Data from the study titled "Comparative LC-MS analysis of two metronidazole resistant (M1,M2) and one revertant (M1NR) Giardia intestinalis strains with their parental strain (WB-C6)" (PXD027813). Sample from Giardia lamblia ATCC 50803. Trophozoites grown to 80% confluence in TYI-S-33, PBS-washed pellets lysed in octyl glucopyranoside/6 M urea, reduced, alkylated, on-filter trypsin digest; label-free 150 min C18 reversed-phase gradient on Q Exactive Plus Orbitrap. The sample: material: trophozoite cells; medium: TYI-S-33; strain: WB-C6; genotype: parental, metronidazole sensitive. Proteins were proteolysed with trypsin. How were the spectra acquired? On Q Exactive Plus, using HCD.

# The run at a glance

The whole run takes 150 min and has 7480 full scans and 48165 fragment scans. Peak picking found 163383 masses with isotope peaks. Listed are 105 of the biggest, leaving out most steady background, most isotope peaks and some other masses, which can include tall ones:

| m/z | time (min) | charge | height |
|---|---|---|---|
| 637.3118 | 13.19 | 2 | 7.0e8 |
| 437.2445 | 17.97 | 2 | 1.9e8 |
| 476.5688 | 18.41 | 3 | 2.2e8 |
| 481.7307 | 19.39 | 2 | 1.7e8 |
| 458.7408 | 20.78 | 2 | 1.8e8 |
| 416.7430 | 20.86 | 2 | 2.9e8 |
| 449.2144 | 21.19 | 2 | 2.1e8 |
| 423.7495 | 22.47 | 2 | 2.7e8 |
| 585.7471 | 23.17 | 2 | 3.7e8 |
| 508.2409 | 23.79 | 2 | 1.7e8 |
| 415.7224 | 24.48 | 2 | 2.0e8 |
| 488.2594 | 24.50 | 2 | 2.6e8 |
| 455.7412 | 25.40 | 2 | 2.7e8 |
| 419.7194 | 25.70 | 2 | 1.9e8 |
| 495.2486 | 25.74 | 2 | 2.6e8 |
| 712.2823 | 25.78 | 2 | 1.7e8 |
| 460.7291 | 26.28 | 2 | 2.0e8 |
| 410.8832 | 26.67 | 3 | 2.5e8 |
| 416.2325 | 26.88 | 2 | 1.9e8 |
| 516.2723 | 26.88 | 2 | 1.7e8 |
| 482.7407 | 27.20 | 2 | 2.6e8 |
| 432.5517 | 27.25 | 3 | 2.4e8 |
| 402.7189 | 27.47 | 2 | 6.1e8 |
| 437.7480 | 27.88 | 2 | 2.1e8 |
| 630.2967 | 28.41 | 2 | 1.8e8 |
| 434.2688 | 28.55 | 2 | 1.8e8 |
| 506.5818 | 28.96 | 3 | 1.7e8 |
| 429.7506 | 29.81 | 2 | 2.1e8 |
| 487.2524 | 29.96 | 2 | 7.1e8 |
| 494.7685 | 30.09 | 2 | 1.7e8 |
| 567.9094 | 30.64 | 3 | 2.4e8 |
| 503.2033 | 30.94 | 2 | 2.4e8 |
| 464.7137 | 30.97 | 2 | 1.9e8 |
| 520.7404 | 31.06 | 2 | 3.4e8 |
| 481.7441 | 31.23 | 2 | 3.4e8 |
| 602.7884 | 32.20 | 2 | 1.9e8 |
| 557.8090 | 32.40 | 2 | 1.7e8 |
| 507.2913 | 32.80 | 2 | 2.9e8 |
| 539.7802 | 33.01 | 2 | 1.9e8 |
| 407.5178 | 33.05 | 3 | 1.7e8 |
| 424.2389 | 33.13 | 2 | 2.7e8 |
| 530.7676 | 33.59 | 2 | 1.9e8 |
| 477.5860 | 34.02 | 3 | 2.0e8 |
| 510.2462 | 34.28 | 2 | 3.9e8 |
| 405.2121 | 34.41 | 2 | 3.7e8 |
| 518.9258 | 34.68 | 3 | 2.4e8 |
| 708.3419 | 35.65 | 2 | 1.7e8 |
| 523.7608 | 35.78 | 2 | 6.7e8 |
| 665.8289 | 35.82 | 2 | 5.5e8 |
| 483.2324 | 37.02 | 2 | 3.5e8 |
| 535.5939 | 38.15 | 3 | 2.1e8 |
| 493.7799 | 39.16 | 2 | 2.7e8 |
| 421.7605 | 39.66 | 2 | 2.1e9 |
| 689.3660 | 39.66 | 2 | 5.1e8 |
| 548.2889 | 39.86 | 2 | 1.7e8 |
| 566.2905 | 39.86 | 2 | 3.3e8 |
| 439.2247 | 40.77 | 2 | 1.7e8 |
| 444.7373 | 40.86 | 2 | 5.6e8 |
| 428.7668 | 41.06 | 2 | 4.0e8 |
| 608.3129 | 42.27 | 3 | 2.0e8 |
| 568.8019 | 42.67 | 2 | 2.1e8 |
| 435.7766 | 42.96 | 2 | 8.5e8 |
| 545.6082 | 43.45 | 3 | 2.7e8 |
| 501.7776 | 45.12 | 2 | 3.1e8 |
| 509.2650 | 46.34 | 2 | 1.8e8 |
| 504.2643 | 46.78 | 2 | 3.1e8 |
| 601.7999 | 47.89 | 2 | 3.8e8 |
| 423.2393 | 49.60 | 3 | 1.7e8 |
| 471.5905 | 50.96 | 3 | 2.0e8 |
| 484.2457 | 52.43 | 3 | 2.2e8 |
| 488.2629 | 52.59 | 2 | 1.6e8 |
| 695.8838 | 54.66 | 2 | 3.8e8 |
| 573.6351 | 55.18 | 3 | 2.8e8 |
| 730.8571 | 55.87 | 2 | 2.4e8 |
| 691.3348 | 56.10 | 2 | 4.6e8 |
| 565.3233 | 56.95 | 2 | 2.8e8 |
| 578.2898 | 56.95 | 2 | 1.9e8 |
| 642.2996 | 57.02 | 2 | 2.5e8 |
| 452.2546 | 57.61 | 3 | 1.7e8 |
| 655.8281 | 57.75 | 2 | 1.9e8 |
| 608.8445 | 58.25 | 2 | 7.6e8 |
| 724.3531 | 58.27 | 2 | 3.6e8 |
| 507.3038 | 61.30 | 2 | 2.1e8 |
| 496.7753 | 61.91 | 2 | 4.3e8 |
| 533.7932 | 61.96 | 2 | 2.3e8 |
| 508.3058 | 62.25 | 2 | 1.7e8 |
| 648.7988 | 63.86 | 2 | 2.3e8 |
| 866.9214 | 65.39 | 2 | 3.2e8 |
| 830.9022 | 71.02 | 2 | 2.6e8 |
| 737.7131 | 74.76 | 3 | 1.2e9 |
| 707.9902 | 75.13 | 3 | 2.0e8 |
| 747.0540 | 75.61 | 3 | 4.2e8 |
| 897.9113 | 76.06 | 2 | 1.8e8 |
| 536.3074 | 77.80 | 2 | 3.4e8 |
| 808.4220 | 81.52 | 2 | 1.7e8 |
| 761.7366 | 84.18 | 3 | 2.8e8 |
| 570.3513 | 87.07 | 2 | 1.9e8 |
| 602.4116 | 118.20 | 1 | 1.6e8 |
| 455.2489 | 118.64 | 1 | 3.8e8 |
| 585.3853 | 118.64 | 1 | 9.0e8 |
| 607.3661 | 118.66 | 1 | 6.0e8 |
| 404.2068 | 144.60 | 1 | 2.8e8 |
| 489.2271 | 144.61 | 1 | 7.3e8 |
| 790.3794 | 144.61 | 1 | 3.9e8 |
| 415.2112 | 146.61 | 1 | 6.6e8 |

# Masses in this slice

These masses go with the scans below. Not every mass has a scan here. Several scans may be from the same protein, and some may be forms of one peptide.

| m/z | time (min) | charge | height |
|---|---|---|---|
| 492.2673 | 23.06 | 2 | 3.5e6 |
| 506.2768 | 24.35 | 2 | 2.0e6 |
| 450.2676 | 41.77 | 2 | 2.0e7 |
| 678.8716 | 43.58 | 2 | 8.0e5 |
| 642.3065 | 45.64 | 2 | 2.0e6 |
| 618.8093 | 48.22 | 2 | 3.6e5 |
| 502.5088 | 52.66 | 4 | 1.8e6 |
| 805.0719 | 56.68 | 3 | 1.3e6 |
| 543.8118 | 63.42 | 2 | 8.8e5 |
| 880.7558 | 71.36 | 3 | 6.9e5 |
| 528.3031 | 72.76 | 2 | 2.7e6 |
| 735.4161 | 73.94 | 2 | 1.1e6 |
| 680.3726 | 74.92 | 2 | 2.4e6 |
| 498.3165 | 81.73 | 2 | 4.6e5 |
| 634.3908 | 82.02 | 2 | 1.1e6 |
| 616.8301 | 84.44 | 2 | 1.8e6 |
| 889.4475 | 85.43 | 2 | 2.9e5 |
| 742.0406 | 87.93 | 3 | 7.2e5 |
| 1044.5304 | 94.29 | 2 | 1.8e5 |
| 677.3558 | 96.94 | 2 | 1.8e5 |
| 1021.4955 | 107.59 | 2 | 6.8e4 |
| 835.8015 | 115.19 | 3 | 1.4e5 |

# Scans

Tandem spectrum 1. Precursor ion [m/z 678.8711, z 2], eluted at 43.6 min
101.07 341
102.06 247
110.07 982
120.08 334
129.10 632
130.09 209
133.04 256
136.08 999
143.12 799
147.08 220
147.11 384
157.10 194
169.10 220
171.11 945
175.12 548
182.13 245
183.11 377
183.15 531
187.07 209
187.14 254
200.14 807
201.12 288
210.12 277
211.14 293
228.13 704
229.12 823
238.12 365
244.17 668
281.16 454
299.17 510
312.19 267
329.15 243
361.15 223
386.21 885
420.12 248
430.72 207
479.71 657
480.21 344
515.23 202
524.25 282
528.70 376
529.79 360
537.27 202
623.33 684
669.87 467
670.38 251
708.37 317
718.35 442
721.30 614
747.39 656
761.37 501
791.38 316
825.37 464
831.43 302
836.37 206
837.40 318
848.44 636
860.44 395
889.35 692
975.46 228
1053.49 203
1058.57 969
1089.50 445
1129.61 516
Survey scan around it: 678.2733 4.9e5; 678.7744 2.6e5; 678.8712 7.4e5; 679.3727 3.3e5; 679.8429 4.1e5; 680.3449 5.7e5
ID: QVAPITPDTSVTK
Confidence: 90%
From: Suppressor of actin 1 (GL50803_008589, A8BB34)
Annotation: 101.07 (a1), 129.10 (y1-18), 130.09 (y1-17), 147.11 (y1), 200.14 (a2), 210.12 (b2-18), 228.13 (b2), 281.16 (b3-18), 299.17 (b3), 312.19 (int(PIT)), 529.79 (y10^2), 669.87 (prec-18^2), 747.39 (y7), 848.44 (y8), 1058.57 (y10), 1129.61 (y11)
Looks chimeric with: VAVNDVSSDEVPK/2 at m/z 679.84, with 171.11 (b2), 244.17 (y2), 761.37 (y7), 860.44 (y8), 975.46 (y9), 1089.50 (y10)

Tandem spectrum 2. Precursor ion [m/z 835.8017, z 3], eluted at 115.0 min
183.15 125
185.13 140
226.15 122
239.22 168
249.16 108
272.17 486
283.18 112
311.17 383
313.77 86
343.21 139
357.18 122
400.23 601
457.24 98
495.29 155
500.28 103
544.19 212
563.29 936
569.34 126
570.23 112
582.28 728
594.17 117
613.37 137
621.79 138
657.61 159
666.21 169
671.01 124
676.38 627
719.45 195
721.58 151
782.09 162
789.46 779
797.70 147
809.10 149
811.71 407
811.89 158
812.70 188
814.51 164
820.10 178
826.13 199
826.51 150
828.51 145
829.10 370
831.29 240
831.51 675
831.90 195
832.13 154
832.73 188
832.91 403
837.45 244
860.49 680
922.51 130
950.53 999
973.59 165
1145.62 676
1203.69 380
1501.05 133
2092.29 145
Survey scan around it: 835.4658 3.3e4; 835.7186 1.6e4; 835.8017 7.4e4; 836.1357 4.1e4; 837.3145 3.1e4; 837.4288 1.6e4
ID: LGPQVNEVLPGVGVGDLALLYGAPR via the M+1 peak
Confidence: 99%
From: cAMP-dependent protein kinase regulatory chain (GL50803_009117, E2RU80)
Annotation: 185.13 (int(LA)), 272.17 (y2), 311.17 (int(PGVG)), 343.21 (y3), 357.18 (int(GDLA)), 400.23 (y4), 495.29 (b5), 563.29 (y5), 676.38 (y6), 789.46 (y7), 837.45 (b8), 860.49 (y8), 950.53 (b9), 973.59 (y9), 1145.62 (y11)

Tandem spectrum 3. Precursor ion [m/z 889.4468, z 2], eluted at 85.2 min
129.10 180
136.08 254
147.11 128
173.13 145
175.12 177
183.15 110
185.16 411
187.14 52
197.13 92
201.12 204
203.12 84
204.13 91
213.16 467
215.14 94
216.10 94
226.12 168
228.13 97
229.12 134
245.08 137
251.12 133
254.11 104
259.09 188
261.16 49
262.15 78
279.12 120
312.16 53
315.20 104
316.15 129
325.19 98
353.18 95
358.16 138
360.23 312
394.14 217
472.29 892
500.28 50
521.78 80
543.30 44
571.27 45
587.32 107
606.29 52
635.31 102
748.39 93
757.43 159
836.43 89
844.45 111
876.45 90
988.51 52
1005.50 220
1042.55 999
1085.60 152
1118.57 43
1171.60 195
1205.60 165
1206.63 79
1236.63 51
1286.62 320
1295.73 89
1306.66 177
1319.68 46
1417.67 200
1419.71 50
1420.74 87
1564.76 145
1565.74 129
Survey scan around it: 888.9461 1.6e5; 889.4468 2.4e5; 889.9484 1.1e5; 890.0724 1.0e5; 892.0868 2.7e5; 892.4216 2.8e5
ID: VIFMDEPTSGLDPISR via the M+1 peak
Confidence: 99%
From: ATP-binding cassette protein 5 (GL50803_008227, A8B6P7)
Annotation: 173.13 (int(IS-28)), 175.12 (y1), 185.16 (a2), 201.12 (int(IS)), 213.16 (b2), 229.12 (int(LD)), 245.08 (int(DE)), 251.12 (int(FM-28)), 261.16 (int(IF)), 262.15 (y2), 279.12 (int(FM)), 360.23 (b3), 394.14 (int(FMD)), 472.29 (y4), 521.78 (y10^2), 571.27 (int(PTSGLD)), 587.32 (y5), 606.29 (b5), 635.31 (y12-17^2), 757.43 (y7), 844.45 (y8), 1042.55 (y10), 1171.60 (y11), 1286.62 (y12), 1417.67 (y13), 1564.76 (y14)

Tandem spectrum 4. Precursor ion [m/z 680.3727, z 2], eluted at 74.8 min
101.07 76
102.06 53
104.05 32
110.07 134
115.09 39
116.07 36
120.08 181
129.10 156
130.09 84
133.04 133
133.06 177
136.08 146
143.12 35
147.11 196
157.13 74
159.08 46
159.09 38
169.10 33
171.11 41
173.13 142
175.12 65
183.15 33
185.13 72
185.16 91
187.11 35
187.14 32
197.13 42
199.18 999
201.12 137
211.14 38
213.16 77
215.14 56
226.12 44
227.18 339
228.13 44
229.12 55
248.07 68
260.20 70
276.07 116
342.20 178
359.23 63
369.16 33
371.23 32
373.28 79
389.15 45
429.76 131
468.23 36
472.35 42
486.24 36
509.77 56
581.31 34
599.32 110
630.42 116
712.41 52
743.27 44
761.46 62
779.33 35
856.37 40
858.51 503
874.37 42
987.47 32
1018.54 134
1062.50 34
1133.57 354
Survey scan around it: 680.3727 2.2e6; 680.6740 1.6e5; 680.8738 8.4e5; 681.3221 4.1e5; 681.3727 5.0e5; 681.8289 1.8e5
ID: LIDC[Carbamidomethyl]PMGTVLIK
Confidence: 99%
From: cAMP-dependent protein kinase regulatory chain (GL50803_009117, E2RU80)
Annotation: 104.05 (M immonium), 129.10 (y1-18), 130.09 (y1-17), 133.04 (C(cam) immonium), 147.11 (y1), 159.08 (int(GT)), 173.13 (int(TV-28)), 185.16 (int(VL-28)), 199.18 (a2), 201.12 (int(TV)), 213.16 (int(VL)), 227.18 (b2), 229.12 (int(ID)), 248.07 (int(DC[Carbamidomethyl]-28)), 260.20 (y2), 276.07 (int(DC[Carbamidomethyl])), 342.20 (b3), 371.23 (int(GTVL)), 373.28 (y3), 389.15 (int(IDC[Carbamidomethyl])), 429.76 (y8^2), 472.35 (y4), 486.24 (int(PMGTV)), 509.77 (y9^2), 599.32 (int(PMGTVL)), 630.42 (y6), 761.46 (y7), 858.51 (y8), 987.47 (b9), 1018.54 (y9), 1133.57 (y10)

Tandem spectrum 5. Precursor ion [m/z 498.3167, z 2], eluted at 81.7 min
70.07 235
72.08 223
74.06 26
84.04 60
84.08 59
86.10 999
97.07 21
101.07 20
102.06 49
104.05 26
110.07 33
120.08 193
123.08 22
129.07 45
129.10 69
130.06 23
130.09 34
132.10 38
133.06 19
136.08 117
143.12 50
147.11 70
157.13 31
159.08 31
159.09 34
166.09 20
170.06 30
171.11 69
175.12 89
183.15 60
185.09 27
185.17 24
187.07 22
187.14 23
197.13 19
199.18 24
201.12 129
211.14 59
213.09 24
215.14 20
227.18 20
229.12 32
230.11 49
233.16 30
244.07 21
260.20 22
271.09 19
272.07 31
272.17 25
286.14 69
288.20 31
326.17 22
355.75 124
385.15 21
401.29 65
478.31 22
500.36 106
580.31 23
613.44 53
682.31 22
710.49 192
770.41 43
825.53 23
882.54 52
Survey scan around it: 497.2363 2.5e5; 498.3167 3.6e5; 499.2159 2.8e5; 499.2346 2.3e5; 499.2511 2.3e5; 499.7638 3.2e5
ID: LGDPLVLLR
Confidence: 99%
From: Intraflagellar transport protein 122 (GL50803_0016547, A8BJ15)
Annotation: 70.07 (P immonium), 72.08 (V immonium), 86.10 (L/I immonium), 143.12 (a2), 171.11 (b2), 175.12 (y1), 183.15 (int(PL-28)), 185.09 (int(DP-28)), 199.18 (int(LL-28)), 211.14 (int(PL)), 213.09 (int(DP)), 227.18 (int(LL)), 286.14 (b3), 288.20 (y2), 326.17 (int(DPL)), 355.75 (y6^2), 401.29 (y3), 500.36 (y4), 613.44 (y5), 710.49 (y6), 825.53 (y7), 882.54 (y8)

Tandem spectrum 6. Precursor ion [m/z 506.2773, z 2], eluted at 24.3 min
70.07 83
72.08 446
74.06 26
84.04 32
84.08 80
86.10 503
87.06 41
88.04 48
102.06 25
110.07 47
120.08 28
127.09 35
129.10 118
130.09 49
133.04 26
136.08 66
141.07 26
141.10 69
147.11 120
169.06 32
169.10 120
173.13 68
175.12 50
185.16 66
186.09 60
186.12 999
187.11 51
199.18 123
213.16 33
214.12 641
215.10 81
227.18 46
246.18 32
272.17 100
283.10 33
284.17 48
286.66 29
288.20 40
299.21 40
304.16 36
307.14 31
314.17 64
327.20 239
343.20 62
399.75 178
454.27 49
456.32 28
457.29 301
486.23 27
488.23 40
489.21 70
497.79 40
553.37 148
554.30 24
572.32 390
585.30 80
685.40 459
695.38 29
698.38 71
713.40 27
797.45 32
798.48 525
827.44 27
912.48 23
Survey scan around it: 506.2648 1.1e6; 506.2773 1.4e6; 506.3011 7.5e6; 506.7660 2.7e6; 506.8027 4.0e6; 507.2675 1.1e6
ID: VDVIVSDHK
Confidence: 99%
From: cAMP-dependent protein kinase regulatory chain (GL50803_009117, E2RU80)
Annotation: 72.08 (V immonium), 84.08 (K-17 immonium), 86.10 (L/I immonium), 88.04 (D immonium), 110.07 (H immonium), 129.10 (y1-18), 130.09 (y1-17), 147.11 (y1), 187.11 (a2), 215.10 (b2), 284.17 (y2), 314.17 (b3), 486.23 (y4), 585.30 (y5), 698.38 (y6), 797.45 (y7), 912.48 (y8)

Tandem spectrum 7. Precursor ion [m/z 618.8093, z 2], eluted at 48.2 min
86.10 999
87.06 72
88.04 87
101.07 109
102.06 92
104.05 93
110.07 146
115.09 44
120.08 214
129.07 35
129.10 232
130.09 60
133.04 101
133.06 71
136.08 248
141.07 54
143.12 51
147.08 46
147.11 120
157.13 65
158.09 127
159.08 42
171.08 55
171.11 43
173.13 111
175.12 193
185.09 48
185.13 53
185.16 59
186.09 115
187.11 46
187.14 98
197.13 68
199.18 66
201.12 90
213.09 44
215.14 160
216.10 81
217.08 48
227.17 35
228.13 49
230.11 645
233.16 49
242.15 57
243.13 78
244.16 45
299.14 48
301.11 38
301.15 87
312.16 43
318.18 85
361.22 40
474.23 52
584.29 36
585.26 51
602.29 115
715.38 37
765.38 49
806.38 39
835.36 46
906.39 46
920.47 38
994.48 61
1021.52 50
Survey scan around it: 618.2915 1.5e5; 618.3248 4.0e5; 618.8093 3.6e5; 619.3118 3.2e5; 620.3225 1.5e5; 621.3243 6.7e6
ID: TNTVQLC[Carbamidomethyl]LC[Carbamidomethyl]K
Confidence: 65%
From: Suppressor of actin 1 (GL50803_008589, A8BB34), if the peptide is right
Annotation: 86.10 (L/I immonium), 87.06 (N immonium), 101.07 (Q immonium), 129.10 (y1-18), 130.09 (y1-17), 133.04 (C(cam) immonium), 147.11 (y1), 216.10 (b2), 299.14 (b3-18), 920.47 (y7), 1021.52 (y8)

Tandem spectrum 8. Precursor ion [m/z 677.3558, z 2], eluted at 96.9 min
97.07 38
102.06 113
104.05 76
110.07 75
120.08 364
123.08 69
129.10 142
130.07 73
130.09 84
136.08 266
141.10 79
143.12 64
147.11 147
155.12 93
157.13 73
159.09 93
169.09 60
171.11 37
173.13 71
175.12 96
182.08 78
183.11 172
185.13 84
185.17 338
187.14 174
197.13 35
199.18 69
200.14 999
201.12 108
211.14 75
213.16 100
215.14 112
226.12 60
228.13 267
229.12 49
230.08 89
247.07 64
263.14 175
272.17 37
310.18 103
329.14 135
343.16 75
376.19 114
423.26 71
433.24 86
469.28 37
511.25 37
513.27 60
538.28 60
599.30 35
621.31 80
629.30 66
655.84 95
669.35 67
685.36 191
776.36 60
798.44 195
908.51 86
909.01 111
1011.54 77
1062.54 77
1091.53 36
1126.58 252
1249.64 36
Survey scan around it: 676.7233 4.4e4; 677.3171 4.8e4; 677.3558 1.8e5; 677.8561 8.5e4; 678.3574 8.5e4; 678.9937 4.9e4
ID: NIDNVIFDLYK
Confidence: 99%
From: cAMP-dependent protein kinase regulatory chain (GL50803_009117, E2RU80)
Annotation: 120.08 (F immonium), 129.10 (y1-18), 130.09 (y1-17), 136.08 (Y immonium), 147.11 (y1), 185.17 (int(VI-28)), 200.14 (a2), 201.12 (int(ID-28)), 213.16 (int(VI)), 228.13 (b2), 229.12 (int(ID)), 230.08 (int(DN)), 310.18 (y2), 329.14 (int(DNV)), 343.16 (b3), 376.19 (int(IFD)), 423.26 (y3), 538.28 (y4), 669.35 (b6), 685.36 (y5), 798.44 (y6), 1011.54 (y8), 1126.58 (y9)

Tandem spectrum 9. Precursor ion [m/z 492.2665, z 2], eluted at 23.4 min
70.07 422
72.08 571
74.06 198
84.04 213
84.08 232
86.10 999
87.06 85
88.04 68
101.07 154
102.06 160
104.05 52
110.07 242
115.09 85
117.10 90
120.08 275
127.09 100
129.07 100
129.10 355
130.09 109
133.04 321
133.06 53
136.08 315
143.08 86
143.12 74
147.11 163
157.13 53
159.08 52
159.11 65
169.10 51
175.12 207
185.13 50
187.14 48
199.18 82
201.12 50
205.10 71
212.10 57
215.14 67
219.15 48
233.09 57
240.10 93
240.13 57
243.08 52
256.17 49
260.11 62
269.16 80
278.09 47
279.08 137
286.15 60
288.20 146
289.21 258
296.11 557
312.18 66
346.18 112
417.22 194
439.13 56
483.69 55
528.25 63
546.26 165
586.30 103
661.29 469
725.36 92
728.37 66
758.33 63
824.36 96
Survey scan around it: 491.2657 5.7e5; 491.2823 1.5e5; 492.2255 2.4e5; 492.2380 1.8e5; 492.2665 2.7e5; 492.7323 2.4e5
ID: AAIAAPAENR
Confidence: 90%
From: cAMP-dependent protein kinase regulatory chain (GL50803_009117, E2RU80)
Annotation: 70.07 (P immonium), 84.04 (E-18 immonium), 86.10 (L/I immonium), 87.06 (N immonium), 102.06 (E immonium), 115.09 (a2), 143.08 (b2), 175.12 (y1), 240.13 (int(AAP)), 256.17 (b3), 586.30 (y5), 728.37 (y7)

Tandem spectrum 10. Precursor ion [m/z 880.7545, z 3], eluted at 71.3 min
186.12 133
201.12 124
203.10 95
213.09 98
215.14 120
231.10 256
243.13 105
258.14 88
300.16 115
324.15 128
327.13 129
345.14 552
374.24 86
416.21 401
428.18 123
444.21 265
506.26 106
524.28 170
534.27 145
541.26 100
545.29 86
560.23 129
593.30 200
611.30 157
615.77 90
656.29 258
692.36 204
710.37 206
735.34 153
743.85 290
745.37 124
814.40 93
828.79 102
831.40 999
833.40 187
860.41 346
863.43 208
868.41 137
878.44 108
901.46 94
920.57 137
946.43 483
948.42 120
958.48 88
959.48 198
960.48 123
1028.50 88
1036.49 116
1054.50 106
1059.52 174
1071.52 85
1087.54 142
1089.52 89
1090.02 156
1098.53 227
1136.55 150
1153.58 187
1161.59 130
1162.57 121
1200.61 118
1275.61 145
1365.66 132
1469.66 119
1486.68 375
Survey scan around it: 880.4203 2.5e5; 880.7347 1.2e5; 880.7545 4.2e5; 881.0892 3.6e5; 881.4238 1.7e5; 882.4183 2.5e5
ID: TENVPPETVSVPDNTLDPAEC[Carbamidomethyl]VQK via the M+1 peak
Confidence: 99%
From: cAMP-dependent protein kinase regulatory chain (GL50803_009117, E2RU80)
Annotation: 201.12 (int(TV)), 203.10 (a2), 213.09 (b2-18), 215.14 (int(TL)), 231.10 (b2), 258.14 (y2-17), 324.15 (int(PPE)), 327.13 (b3-18), 345.14 (b3), 374.24 (y3), 428.18 (int(PDNT)), 444.21 (b4), 534.27 (y4), 541.26 (b5), 656.29 (int(PDNTLD)), 735.34 (y13-17^2), 743.85 (y13^2), 831.40 (y7), 868.41 (b8), 946.43 (y8), 1036.49 (b10-18), 1054.50 (b10), 1059.52 (y9), 1089.52 (y20-18^2), 1090.02 (y20-17^2), 1098.53 (y20^2), 1136.55 (b11-17), 1153.58 (b11), 1365.66 (b13), 1469.66 (y13-17), 1486.68 (y13)

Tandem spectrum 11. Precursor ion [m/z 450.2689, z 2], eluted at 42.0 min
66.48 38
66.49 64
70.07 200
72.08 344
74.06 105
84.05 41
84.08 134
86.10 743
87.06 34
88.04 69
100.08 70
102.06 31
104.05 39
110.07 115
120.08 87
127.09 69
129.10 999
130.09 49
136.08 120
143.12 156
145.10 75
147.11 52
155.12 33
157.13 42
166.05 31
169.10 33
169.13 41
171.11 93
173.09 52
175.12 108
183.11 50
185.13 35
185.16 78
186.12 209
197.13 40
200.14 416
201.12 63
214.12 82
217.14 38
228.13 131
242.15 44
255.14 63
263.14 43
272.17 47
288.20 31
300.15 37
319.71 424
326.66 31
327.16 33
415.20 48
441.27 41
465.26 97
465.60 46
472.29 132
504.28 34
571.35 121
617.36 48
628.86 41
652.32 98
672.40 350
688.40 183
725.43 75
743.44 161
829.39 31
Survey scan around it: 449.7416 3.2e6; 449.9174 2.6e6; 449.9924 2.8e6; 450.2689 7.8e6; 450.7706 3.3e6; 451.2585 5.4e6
ID: NLSLSIPR
Confidence: 45%
From: ATP-binding cassette protein 5 (GL50803_008227, A8B6P7), if the peptide is right
Annotation: 70.07 (P immonium), 86.10 (L/I immonium), 87.06 (a1), 175.12 (y1), 200.14 (a2), 228.13 (b2), 255.14 (y2-17), 272.17 (y2), 441.27 (prec-18^2), 472.29 (y4), 672.40 (y6)

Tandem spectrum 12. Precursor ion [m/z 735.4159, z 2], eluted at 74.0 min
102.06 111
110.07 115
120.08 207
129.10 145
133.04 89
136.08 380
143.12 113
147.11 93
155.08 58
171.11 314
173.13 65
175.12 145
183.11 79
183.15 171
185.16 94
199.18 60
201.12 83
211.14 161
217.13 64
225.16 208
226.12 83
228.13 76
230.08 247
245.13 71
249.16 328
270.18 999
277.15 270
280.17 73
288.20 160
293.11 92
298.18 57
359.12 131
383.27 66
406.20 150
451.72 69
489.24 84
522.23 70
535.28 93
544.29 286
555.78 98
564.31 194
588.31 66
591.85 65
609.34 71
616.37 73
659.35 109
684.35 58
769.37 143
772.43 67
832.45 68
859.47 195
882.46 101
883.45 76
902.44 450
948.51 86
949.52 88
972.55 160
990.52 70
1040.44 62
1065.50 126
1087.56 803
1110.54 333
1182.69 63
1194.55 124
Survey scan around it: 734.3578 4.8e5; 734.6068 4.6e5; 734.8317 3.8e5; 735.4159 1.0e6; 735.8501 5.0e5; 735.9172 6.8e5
ID: LSSPILSLAVNNNK
Confidence: 90%
From: Uncharacterized protein (GL50803_006139, A8BRG1)
Annotation: 129.10 (y1-18), 147.11 (y1), 173.13 (a2), 183.11 (b2-18), 201.12 (b2), 489.24 (y4), 588.31 (y5), 591.85 (y11^2), 659.35 (y6), 772.43 (y7), 859.47 (y8), 972.55 (y9), 1182.69 (y11)
Looks chimeric with: IYEYPEC[Carbamidomethyl]LDLR/2 at m/z 735.85, with 175.12 (y1), 277.15 (b2), 288.20 (y2), 406.20 (b3), 902.44 (y7), 1065.50 (y8), 1194.55 (y9)

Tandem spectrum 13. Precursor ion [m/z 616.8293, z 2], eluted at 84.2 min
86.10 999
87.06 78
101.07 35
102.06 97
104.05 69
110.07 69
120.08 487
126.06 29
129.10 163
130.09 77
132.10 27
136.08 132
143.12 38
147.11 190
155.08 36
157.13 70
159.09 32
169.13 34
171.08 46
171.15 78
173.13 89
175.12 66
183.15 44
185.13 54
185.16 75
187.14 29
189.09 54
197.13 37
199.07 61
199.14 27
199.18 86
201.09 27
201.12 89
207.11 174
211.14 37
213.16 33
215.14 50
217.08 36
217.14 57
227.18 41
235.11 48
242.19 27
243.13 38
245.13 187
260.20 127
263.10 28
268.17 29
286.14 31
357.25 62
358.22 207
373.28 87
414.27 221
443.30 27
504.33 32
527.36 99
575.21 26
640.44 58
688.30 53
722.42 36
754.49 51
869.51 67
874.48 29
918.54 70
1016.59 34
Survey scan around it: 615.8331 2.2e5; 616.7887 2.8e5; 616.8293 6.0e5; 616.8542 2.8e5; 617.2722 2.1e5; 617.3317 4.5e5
ID: ESFDNLLGPLK
Confidence: 99%
From: cAMP-dependent protein kinase regulatory chain (GL50803_009117, E2RU80)
Annotation: 86.10 (L/I immonium), 87.06 (N immonium), 102.06 (a1), 120.08 (F immonium), 129.10 (y1-18), 130.09 (y1-17), 147.11 (y1), 155.08 (int(GP)), 183.15 (int(PL-28)), 189.09 (a2), 199.07 (b2-18), 199.18 (int(LL-28)), 207.11 (int(SF-28)), 211.14 (int(PL)), 217.08 (b2), 227.18 (int(LL)), 235.11 (int(SF)), 242.19 (y2-18), 260.20 (y2), 263.10 (int(FD)), 268.17 (int(LGP)), 357.25 (y3), 414.27 (y4), 527.36 (y5), 575.21 (b5-18), 640.44 (y6), 688.30 (b6-18), 754.49 (y7), 869.51 (y8), 1016.59 (y9)

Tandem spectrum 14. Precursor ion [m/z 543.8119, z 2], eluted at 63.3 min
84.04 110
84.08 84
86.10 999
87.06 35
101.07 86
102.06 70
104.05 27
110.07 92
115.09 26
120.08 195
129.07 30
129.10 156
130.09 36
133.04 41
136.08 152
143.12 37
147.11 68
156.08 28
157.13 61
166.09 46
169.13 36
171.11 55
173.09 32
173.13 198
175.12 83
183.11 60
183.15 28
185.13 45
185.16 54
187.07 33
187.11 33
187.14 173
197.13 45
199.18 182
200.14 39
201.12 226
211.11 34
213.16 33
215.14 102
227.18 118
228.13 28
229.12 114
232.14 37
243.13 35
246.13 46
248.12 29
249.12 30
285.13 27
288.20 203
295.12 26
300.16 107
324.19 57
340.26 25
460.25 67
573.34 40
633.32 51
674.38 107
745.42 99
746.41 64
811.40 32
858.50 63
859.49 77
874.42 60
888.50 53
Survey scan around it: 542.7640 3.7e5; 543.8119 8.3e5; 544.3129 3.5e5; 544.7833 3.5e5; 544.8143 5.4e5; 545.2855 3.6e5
ID: EVLATIGDIR
Confidence: 99%
From: Intraflagellar transport protein 122 (GL50803_0016547, A8BJ15)
Annotation: 84.04 (E-18 immonium), 86.10 (L/I immonium), 102.06 (a1), 175.12 (y1), 201.12 (a2), 211.11 (b2-18), 229.12 (b2), 288.20 (y2), 324.19 (b3-18), 460.25 (y4), 573.34 (y5), 674.38 (y6), 745.42 (y7), 858.50 (y8)

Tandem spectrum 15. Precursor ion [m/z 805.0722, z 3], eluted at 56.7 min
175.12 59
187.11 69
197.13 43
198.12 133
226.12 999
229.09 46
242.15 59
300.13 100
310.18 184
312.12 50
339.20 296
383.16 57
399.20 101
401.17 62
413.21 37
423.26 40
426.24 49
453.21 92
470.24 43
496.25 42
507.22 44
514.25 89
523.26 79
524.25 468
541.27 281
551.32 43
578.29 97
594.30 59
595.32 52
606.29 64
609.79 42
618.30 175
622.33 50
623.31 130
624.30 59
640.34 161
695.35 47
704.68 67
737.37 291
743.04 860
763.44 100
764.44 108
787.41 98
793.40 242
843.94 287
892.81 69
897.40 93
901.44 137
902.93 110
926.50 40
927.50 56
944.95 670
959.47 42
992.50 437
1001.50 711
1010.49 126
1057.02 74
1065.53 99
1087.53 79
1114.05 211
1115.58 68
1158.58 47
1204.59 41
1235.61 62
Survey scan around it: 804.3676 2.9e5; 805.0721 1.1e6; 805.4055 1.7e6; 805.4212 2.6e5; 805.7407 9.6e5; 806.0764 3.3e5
ID: SVPQISDTPGARPDPASGEQIYK
Confidence: 99%
From: Methyltransferase domain-containing protein (GL50803_0032697, A8BQ80)
Annotation: 187.11 (b2), 226.12 (int(PGA)), 310.18 (y2), 339.20 (int(PQI)), 401.17 (int(SDTP)), 423.26 (y3), 551.32 (y4), 594.30 (int(PGARPD)), 743.04 (y21^3), 793.40 (y15^2), 901.44 (y17^2), 944.95 (y18^2), 992.50 (y9), 1001.50 (y19^2), 1057.02 (y20-17^2), 1065.53 (y20^2), 1114.05 (y21^2), 1204.59 (y11)

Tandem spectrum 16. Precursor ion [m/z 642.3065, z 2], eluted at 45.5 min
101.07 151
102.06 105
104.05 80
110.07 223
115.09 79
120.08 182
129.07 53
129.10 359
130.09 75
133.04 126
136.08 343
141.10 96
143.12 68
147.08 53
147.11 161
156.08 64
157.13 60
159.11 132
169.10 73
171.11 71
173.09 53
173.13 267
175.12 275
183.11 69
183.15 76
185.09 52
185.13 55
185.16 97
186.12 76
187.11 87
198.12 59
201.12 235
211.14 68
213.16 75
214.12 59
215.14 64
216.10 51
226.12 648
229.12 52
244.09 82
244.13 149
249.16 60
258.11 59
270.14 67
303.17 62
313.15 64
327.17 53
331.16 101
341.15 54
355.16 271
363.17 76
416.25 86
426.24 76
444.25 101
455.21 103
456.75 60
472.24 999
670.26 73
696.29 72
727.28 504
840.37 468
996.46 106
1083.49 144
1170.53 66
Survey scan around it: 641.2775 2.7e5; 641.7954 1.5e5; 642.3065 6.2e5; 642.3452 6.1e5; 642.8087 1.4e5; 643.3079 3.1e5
ID: LSSGVIGC[Carbamidomethyl]GYDR
Confidence: 99%
From: Uncharacterized protein (GL50803_006139, A8BRG1)
Annotation: 133.04 (C(cam) immonium), 136.08 (Y immonium), 173.13 (a2), 175.12 (y1), 183.11 (b2-18), 201.12 (b2), 226.12 (int(SGV-18)), 244.13 (int(SGV)), 270.14 (b3-18), 327.17 (b4-18), 331.16 (int(SSGV)), 416.25 (a5), 426.24 (b5-18), 444.25 (b5), 670.26 (y5), 727.28 (y6), 840.37 (y7), 996.46 (y9), 1083.49 (y10), 1170.53 (y11)

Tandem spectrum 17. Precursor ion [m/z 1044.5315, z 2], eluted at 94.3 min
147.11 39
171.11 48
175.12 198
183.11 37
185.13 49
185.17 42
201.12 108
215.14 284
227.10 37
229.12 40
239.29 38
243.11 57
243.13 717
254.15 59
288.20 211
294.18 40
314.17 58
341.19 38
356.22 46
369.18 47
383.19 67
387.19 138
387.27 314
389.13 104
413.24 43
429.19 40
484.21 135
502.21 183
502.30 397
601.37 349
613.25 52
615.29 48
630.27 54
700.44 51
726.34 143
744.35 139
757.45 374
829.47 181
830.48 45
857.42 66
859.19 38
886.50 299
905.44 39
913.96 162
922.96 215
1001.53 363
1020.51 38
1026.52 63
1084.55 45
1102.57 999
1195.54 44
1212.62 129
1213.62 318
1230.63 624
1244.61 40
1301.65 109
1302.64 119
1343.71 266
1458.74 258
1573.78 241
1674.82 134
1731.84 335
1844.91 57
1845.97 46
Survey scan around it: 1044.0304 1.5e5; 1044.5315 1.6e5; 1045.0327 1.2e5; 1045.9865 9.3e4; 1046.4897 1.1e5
ID: LEIGTDDLQTDEGVVDVLR via the M+1 peak
Confidence: 99%
From: Intraflagellar transport protein 122 (GL50803_0016547, A8BJ15)
Annotation: 171.11 (int(IG)), 175.12 (y1), 201.12 (int(DL-28)), 215.14 (a2), 229.12 (int(DL)), 243.13 (b2), 288.20 (y2), 314.17 (int(VVD)), 356.22 (b3), 387.19 (int(IGTD)), 387.27 (y3), 389.13 (int(GTDD)), 413.24 (b4), 502.30 (y4), 601.37 (y5), 700.44 (y6), 726.34 (b7-18), 744.35 (b7), 757.45 (y7), 857.42 (b8), 886.50 (y8), 913.96 (y17-18^2), 922.96 (y17^2), 1001.53 (y9), 1102.57 (y10), 1212.62 (y11-18), 1213.62 (y11-17), 1230.63 (y11), 1343.71 (y12), 1458.74 (y13), 1573.78 (y14), 1674.82 (y15), 1731.84 (y16), 1844.91 (y17)

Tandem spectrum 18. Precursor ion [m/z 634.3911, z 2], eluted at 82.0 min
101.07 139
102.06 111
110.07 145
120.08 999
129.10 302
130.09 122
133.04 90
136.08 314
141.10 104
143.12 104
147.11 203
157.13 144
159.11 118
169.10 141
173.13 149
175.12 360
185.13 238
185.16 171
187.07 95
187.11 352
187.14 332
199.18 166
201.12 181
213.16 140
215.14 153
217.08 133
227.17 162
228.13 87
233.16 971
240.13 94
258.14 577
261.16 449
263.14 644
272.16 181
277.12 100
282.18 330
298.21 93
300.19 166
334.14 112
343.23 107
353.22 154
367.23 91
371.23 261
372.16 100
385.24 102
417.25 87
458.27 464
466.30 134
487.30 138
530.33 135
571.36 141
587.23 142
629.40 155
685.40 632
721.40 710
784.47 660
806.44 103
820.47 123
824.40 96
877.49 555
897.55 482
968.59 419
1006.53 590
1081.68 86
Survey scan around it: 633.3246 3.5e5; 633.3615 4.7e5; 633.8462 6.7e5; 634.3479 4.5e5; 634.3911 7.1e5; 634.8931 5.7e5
ID: VSIALVNLPSVR
Confidence: 99%
From: Uncharacterized protein (GL50803_006139, A8BRG1)
Annotation: 159.11 (a2), 169.10 (b2-18), 175.12 (y1), 187.11 (b2), 272.16 (int(SIA)), 282.18 (b3-18), 298.21 (int(IAL)), 300.19 (b3), 343.23 (a4), 353.22 (b4-18), 371.23 (b4), 385.24 (int(SIAL)), 458.27 (y4), 466.30 (b5-18), 571.36 (y5), 685.40 (y6), 784.47 (y7), 897.55 (y8), 968.59 (y9), 1081.68 (y10)
Looks chimeric with: LFEGVSFAQIR/2 at m/z 633.85, with 261.16 (b2), 487.30 (y4), 721.40 (y6), 820.47 (y7), 877.49 (y8), 1006.53 (y9)

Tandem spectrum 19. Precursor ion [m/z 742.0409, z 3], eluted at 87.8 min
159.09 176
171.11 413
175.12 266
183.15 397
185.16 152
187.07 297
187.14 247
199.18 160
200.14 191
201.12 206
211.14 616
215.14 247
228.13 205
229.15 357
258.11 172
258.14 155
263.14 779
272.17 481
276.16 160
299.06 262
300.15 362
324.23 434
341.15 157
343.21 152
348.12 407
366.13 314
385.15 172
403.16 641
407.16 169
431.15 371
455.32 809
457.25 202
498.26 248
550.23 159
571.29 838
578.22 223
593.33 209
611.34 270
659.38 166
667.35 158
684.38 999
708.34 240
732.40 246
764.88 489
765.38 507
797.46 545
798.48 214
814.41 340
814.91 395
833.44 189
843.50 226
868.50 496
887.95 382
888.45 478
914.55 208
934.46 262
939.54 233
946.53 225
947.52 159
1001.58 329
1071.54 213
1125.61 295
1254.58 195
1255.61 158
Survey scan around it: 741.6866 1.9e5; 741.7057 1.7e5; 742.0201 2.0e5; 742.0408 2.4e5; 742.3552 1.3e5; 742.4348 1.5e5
ID: VAELSSNSYFGEAALLNNAPR via the M+1 peak
Confidence: 99%
From: cAMP-dependent protein kinase regulatory chain (GL50803_009117, E2RU80)
Annotation: 171.11 (b2), 175.12 (y1), 258.11 (int(GEA)), 272.17 (y2), 300.15 (b3), 343.21 (y3), 457.25 (y4), 571.29 (y5), 667.35 (y6-17), 684.38 (y6), 797.46 (y7), 868.50 (y8), 939.54 (y9), 1125.61 (y11)

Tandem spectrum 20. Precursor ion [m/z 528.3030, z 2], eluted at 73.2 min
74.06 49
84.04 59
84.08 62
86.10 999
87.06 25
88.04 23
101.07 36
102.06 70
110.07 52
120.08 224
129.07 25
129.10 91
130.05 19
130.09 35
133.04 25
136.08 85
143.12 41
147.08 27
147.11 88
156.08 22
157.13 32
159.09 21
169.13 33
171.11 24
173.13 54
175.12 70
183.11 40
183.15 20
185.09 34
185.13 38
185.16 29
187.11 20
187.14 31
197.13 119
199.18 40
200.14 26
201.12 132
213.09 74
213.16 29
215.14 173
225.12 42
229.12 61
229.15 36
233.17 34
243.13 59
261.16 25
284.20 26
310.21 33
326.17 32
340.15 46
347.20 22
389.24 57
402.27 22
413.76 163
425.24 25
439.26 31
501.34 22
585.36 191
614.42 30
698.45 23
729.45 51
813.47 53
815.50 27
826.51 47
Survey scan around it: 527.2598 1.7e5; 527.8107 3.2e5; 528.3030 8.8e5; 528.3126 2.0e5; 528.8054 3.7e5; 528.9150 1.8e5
ID: EIDLPVLEK
Confidence: 65%
Competing matches: EIDLPVIEK (30%)
From: cAMP-dependent protein kinase regulatory chain (GL50803_009117, E2RU80)
Annotation under the best match: 84.04 (E-18 immonium), 84.08 (K-17 immonium), 86.10 (L/I immonium), 88.04 (D immonium), 102.06 (a1), 129.10 (y1-18), 130.09 (y1-17), 147.11 (y1), 169.13 (int(PV-28)), 185.16 (int(VL-28)), 197.13 (int(PV)), 201.12 (int(ID-28)), 213.16 (int(VL)), 215.14 (a2), 225.12 (b2-18), 229.12 (int(ID)), 243.13 (b2), 310.21 (int(LPV)), 326.17 (int(DLP)), 340.15 (b3-18), 389.24 (y3), 425.24 (int(DLPV)), 439.26 (int(IDLP)), 585.36 (y5), 698.45 (y6), 813.47 (y7)

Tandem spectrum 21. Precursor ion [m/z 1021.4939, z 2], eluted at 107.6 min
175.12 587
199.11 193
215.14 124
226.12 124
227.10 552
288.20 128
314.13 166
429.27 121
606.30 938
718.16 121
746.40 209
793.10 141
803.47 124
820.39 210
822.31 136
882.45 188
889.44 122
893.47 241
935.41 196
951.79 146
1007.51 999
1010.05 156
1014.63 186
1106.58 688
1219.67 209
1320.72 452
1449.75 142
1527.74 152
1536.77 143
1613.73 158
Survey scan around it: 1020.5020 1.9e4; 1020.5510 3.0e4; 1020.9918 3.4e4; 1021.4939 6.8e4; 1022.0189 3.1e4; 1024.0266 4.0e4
ID: YDPESETLVNFTIDELR via the M+1 peak
Confidence: 99%
From: Methyltransferase domain-containing protein (GL50803_0032697, A8BQ80)
Annotation: 175.12 (y1), 199.11 (int(PE-28)), 215.14 (int(TL)), 227.10 (int(PE)), 288.20 (y2), 314.13 (int(PES)), 746.40 (y6), 822.31 (b7), 893.47 (y7), 935.41 (b8), 1007.51 (y8), 1106.58 (y9), 1219.67 (y10), 1320.72 (y11), 1449.75 (y12), 1536.77 (y13)

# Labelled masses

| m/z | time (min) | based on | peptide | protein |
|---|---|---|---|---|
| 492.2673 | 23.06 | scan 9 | AAIAAPAENR | cAMP-dependent protein kinase regulatory chain (E2RU80) |
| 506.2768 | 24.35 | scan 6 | VDVIVSDHK | cAMP-dependent protein kinase regulatory chain (E2RU80) |
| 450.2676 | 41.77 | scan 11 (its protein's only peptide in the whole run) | NLSLSIPR (only a guess) | ATP-binding cassette protein 5 (A8B6P7), if the peptide is right (rests on one peptide) |
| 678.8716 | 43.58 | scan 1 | QVAPITPDTSVTK | Suppressor of actin 1 (A8BB34) |
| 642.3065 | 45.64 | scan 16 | LSSGVIGC[Carbamidomethyl]GYDR | Uncharacterized protein (A8BRG1) |
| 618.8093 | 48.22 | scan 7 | TNTVQLC[Carbamidomethyl]LC[Carbamidomethyl]K (uncertain) | Suppressor of actin 1 (A8BB34), if the peptide is right |
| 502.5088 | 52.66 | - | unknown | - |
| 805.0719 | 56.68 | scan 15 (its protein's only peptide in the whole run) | SVPQISDTPGARPDPASGEQIYK | Methyltransferase domain-containing protein (A8BQ80) (rests on one peptide) |
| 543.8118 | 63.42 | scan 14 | EVLATIGDIR | GL50803_0016547 |
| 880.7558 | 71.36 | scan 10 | TENVPPETVSVPDNTLDPAEC[Carbamidomethyl]VQK via the M+1 peak | cAMP-dependent protein kinase regulatory chain (E2RU80) |
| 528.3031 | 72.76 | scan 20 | EIDLPVLEK (I or L uncertain) | cAMP-dependent protein kinase regulatory chain (E2RU80) |
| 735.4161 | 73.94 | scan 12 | LSSPILSLAVNNNK | Uncharacterized protein (A8BRG1) |
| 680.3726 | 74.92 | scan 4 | LIDC[Carbamidomethyl]PMGTVLIK | cAMP-dependent protein kinase regulatory chain (E2RU80) |
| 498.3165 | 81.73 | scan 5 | LGDPLVLLR | GL50803_0016547 |
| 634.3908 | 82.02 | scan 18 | VSIALVNLPSVR | Uncharacterized protein (A8BRG1) |
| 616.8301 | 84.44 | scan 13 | ESFDNLLGPLK | cAMP-dependent protein kinase regulatory chain (E2RU80) |
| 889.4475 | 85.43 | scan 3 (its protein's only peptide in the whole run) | VIFMDEPTSGLDPISR via the M+1 peak | ATP-binding cassette protein 5 (A8B6P7) (rests on one peptide) |
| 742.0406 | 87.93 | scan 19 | VAELSSNSYFGEAALLNNAPR via the M+1 peak | cAMP-dependent protein kinase regulatory chain (E2RU80) |
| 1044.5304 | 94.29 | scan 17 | LEIGTDDLQTDEGVVDVLR via the M+1 peak | GL50803_0016547 |
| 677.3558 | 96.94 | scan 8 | NIDNVIFDLYK | cAMP-dependent protein kinase regulatory chain (E2RU80) |
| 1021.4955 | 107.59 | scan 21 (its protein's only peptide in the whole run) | YDPESETLVNFTIDELR via the M+1 peak | Methyltransferase domain-containing protein (A8BQ80) (rests on one peptide) |
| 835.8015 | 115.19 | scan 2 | LGPQVNEVLPGVGVGDLALLYGAPR via the M+1 peak | cAMP-dependent protein kinase regulatory chain (E2RU80) |

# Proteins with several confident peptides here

- Scans 2, 4, 6, 8, 9, 10, 13, 19 and 20: 9 peptides of cAMP-dependent protein kinase regulatory chain (GL50803_009117, E2RU80). These scans cover residues 21-31, 173-191, 226-237, 258-306, 395-424 and 442-452 of its 460 residues.
- Scans 5, 14 and 17: 3 peptides of Intraflagellar transport protein 122 (GL50803_0016547, A8BJ15). These scans cover residues 871-880, 1183-1191 and 1595-1613 of its 1709 residues.
- Scans 12, 16 and 18: 3 peptides of Uncharacterized protein (GL50803_006139, A8BRG1). These scans cover residues 230-243, 412-423 and 535-546 of its 566 residues.
- Scans 15 and 21: 2 peptides of Methyltransferase domain-containing protein (GL50803_0032697, A8BQ80). These scans cover residues 42-58 and 180-202 of its 686 residues.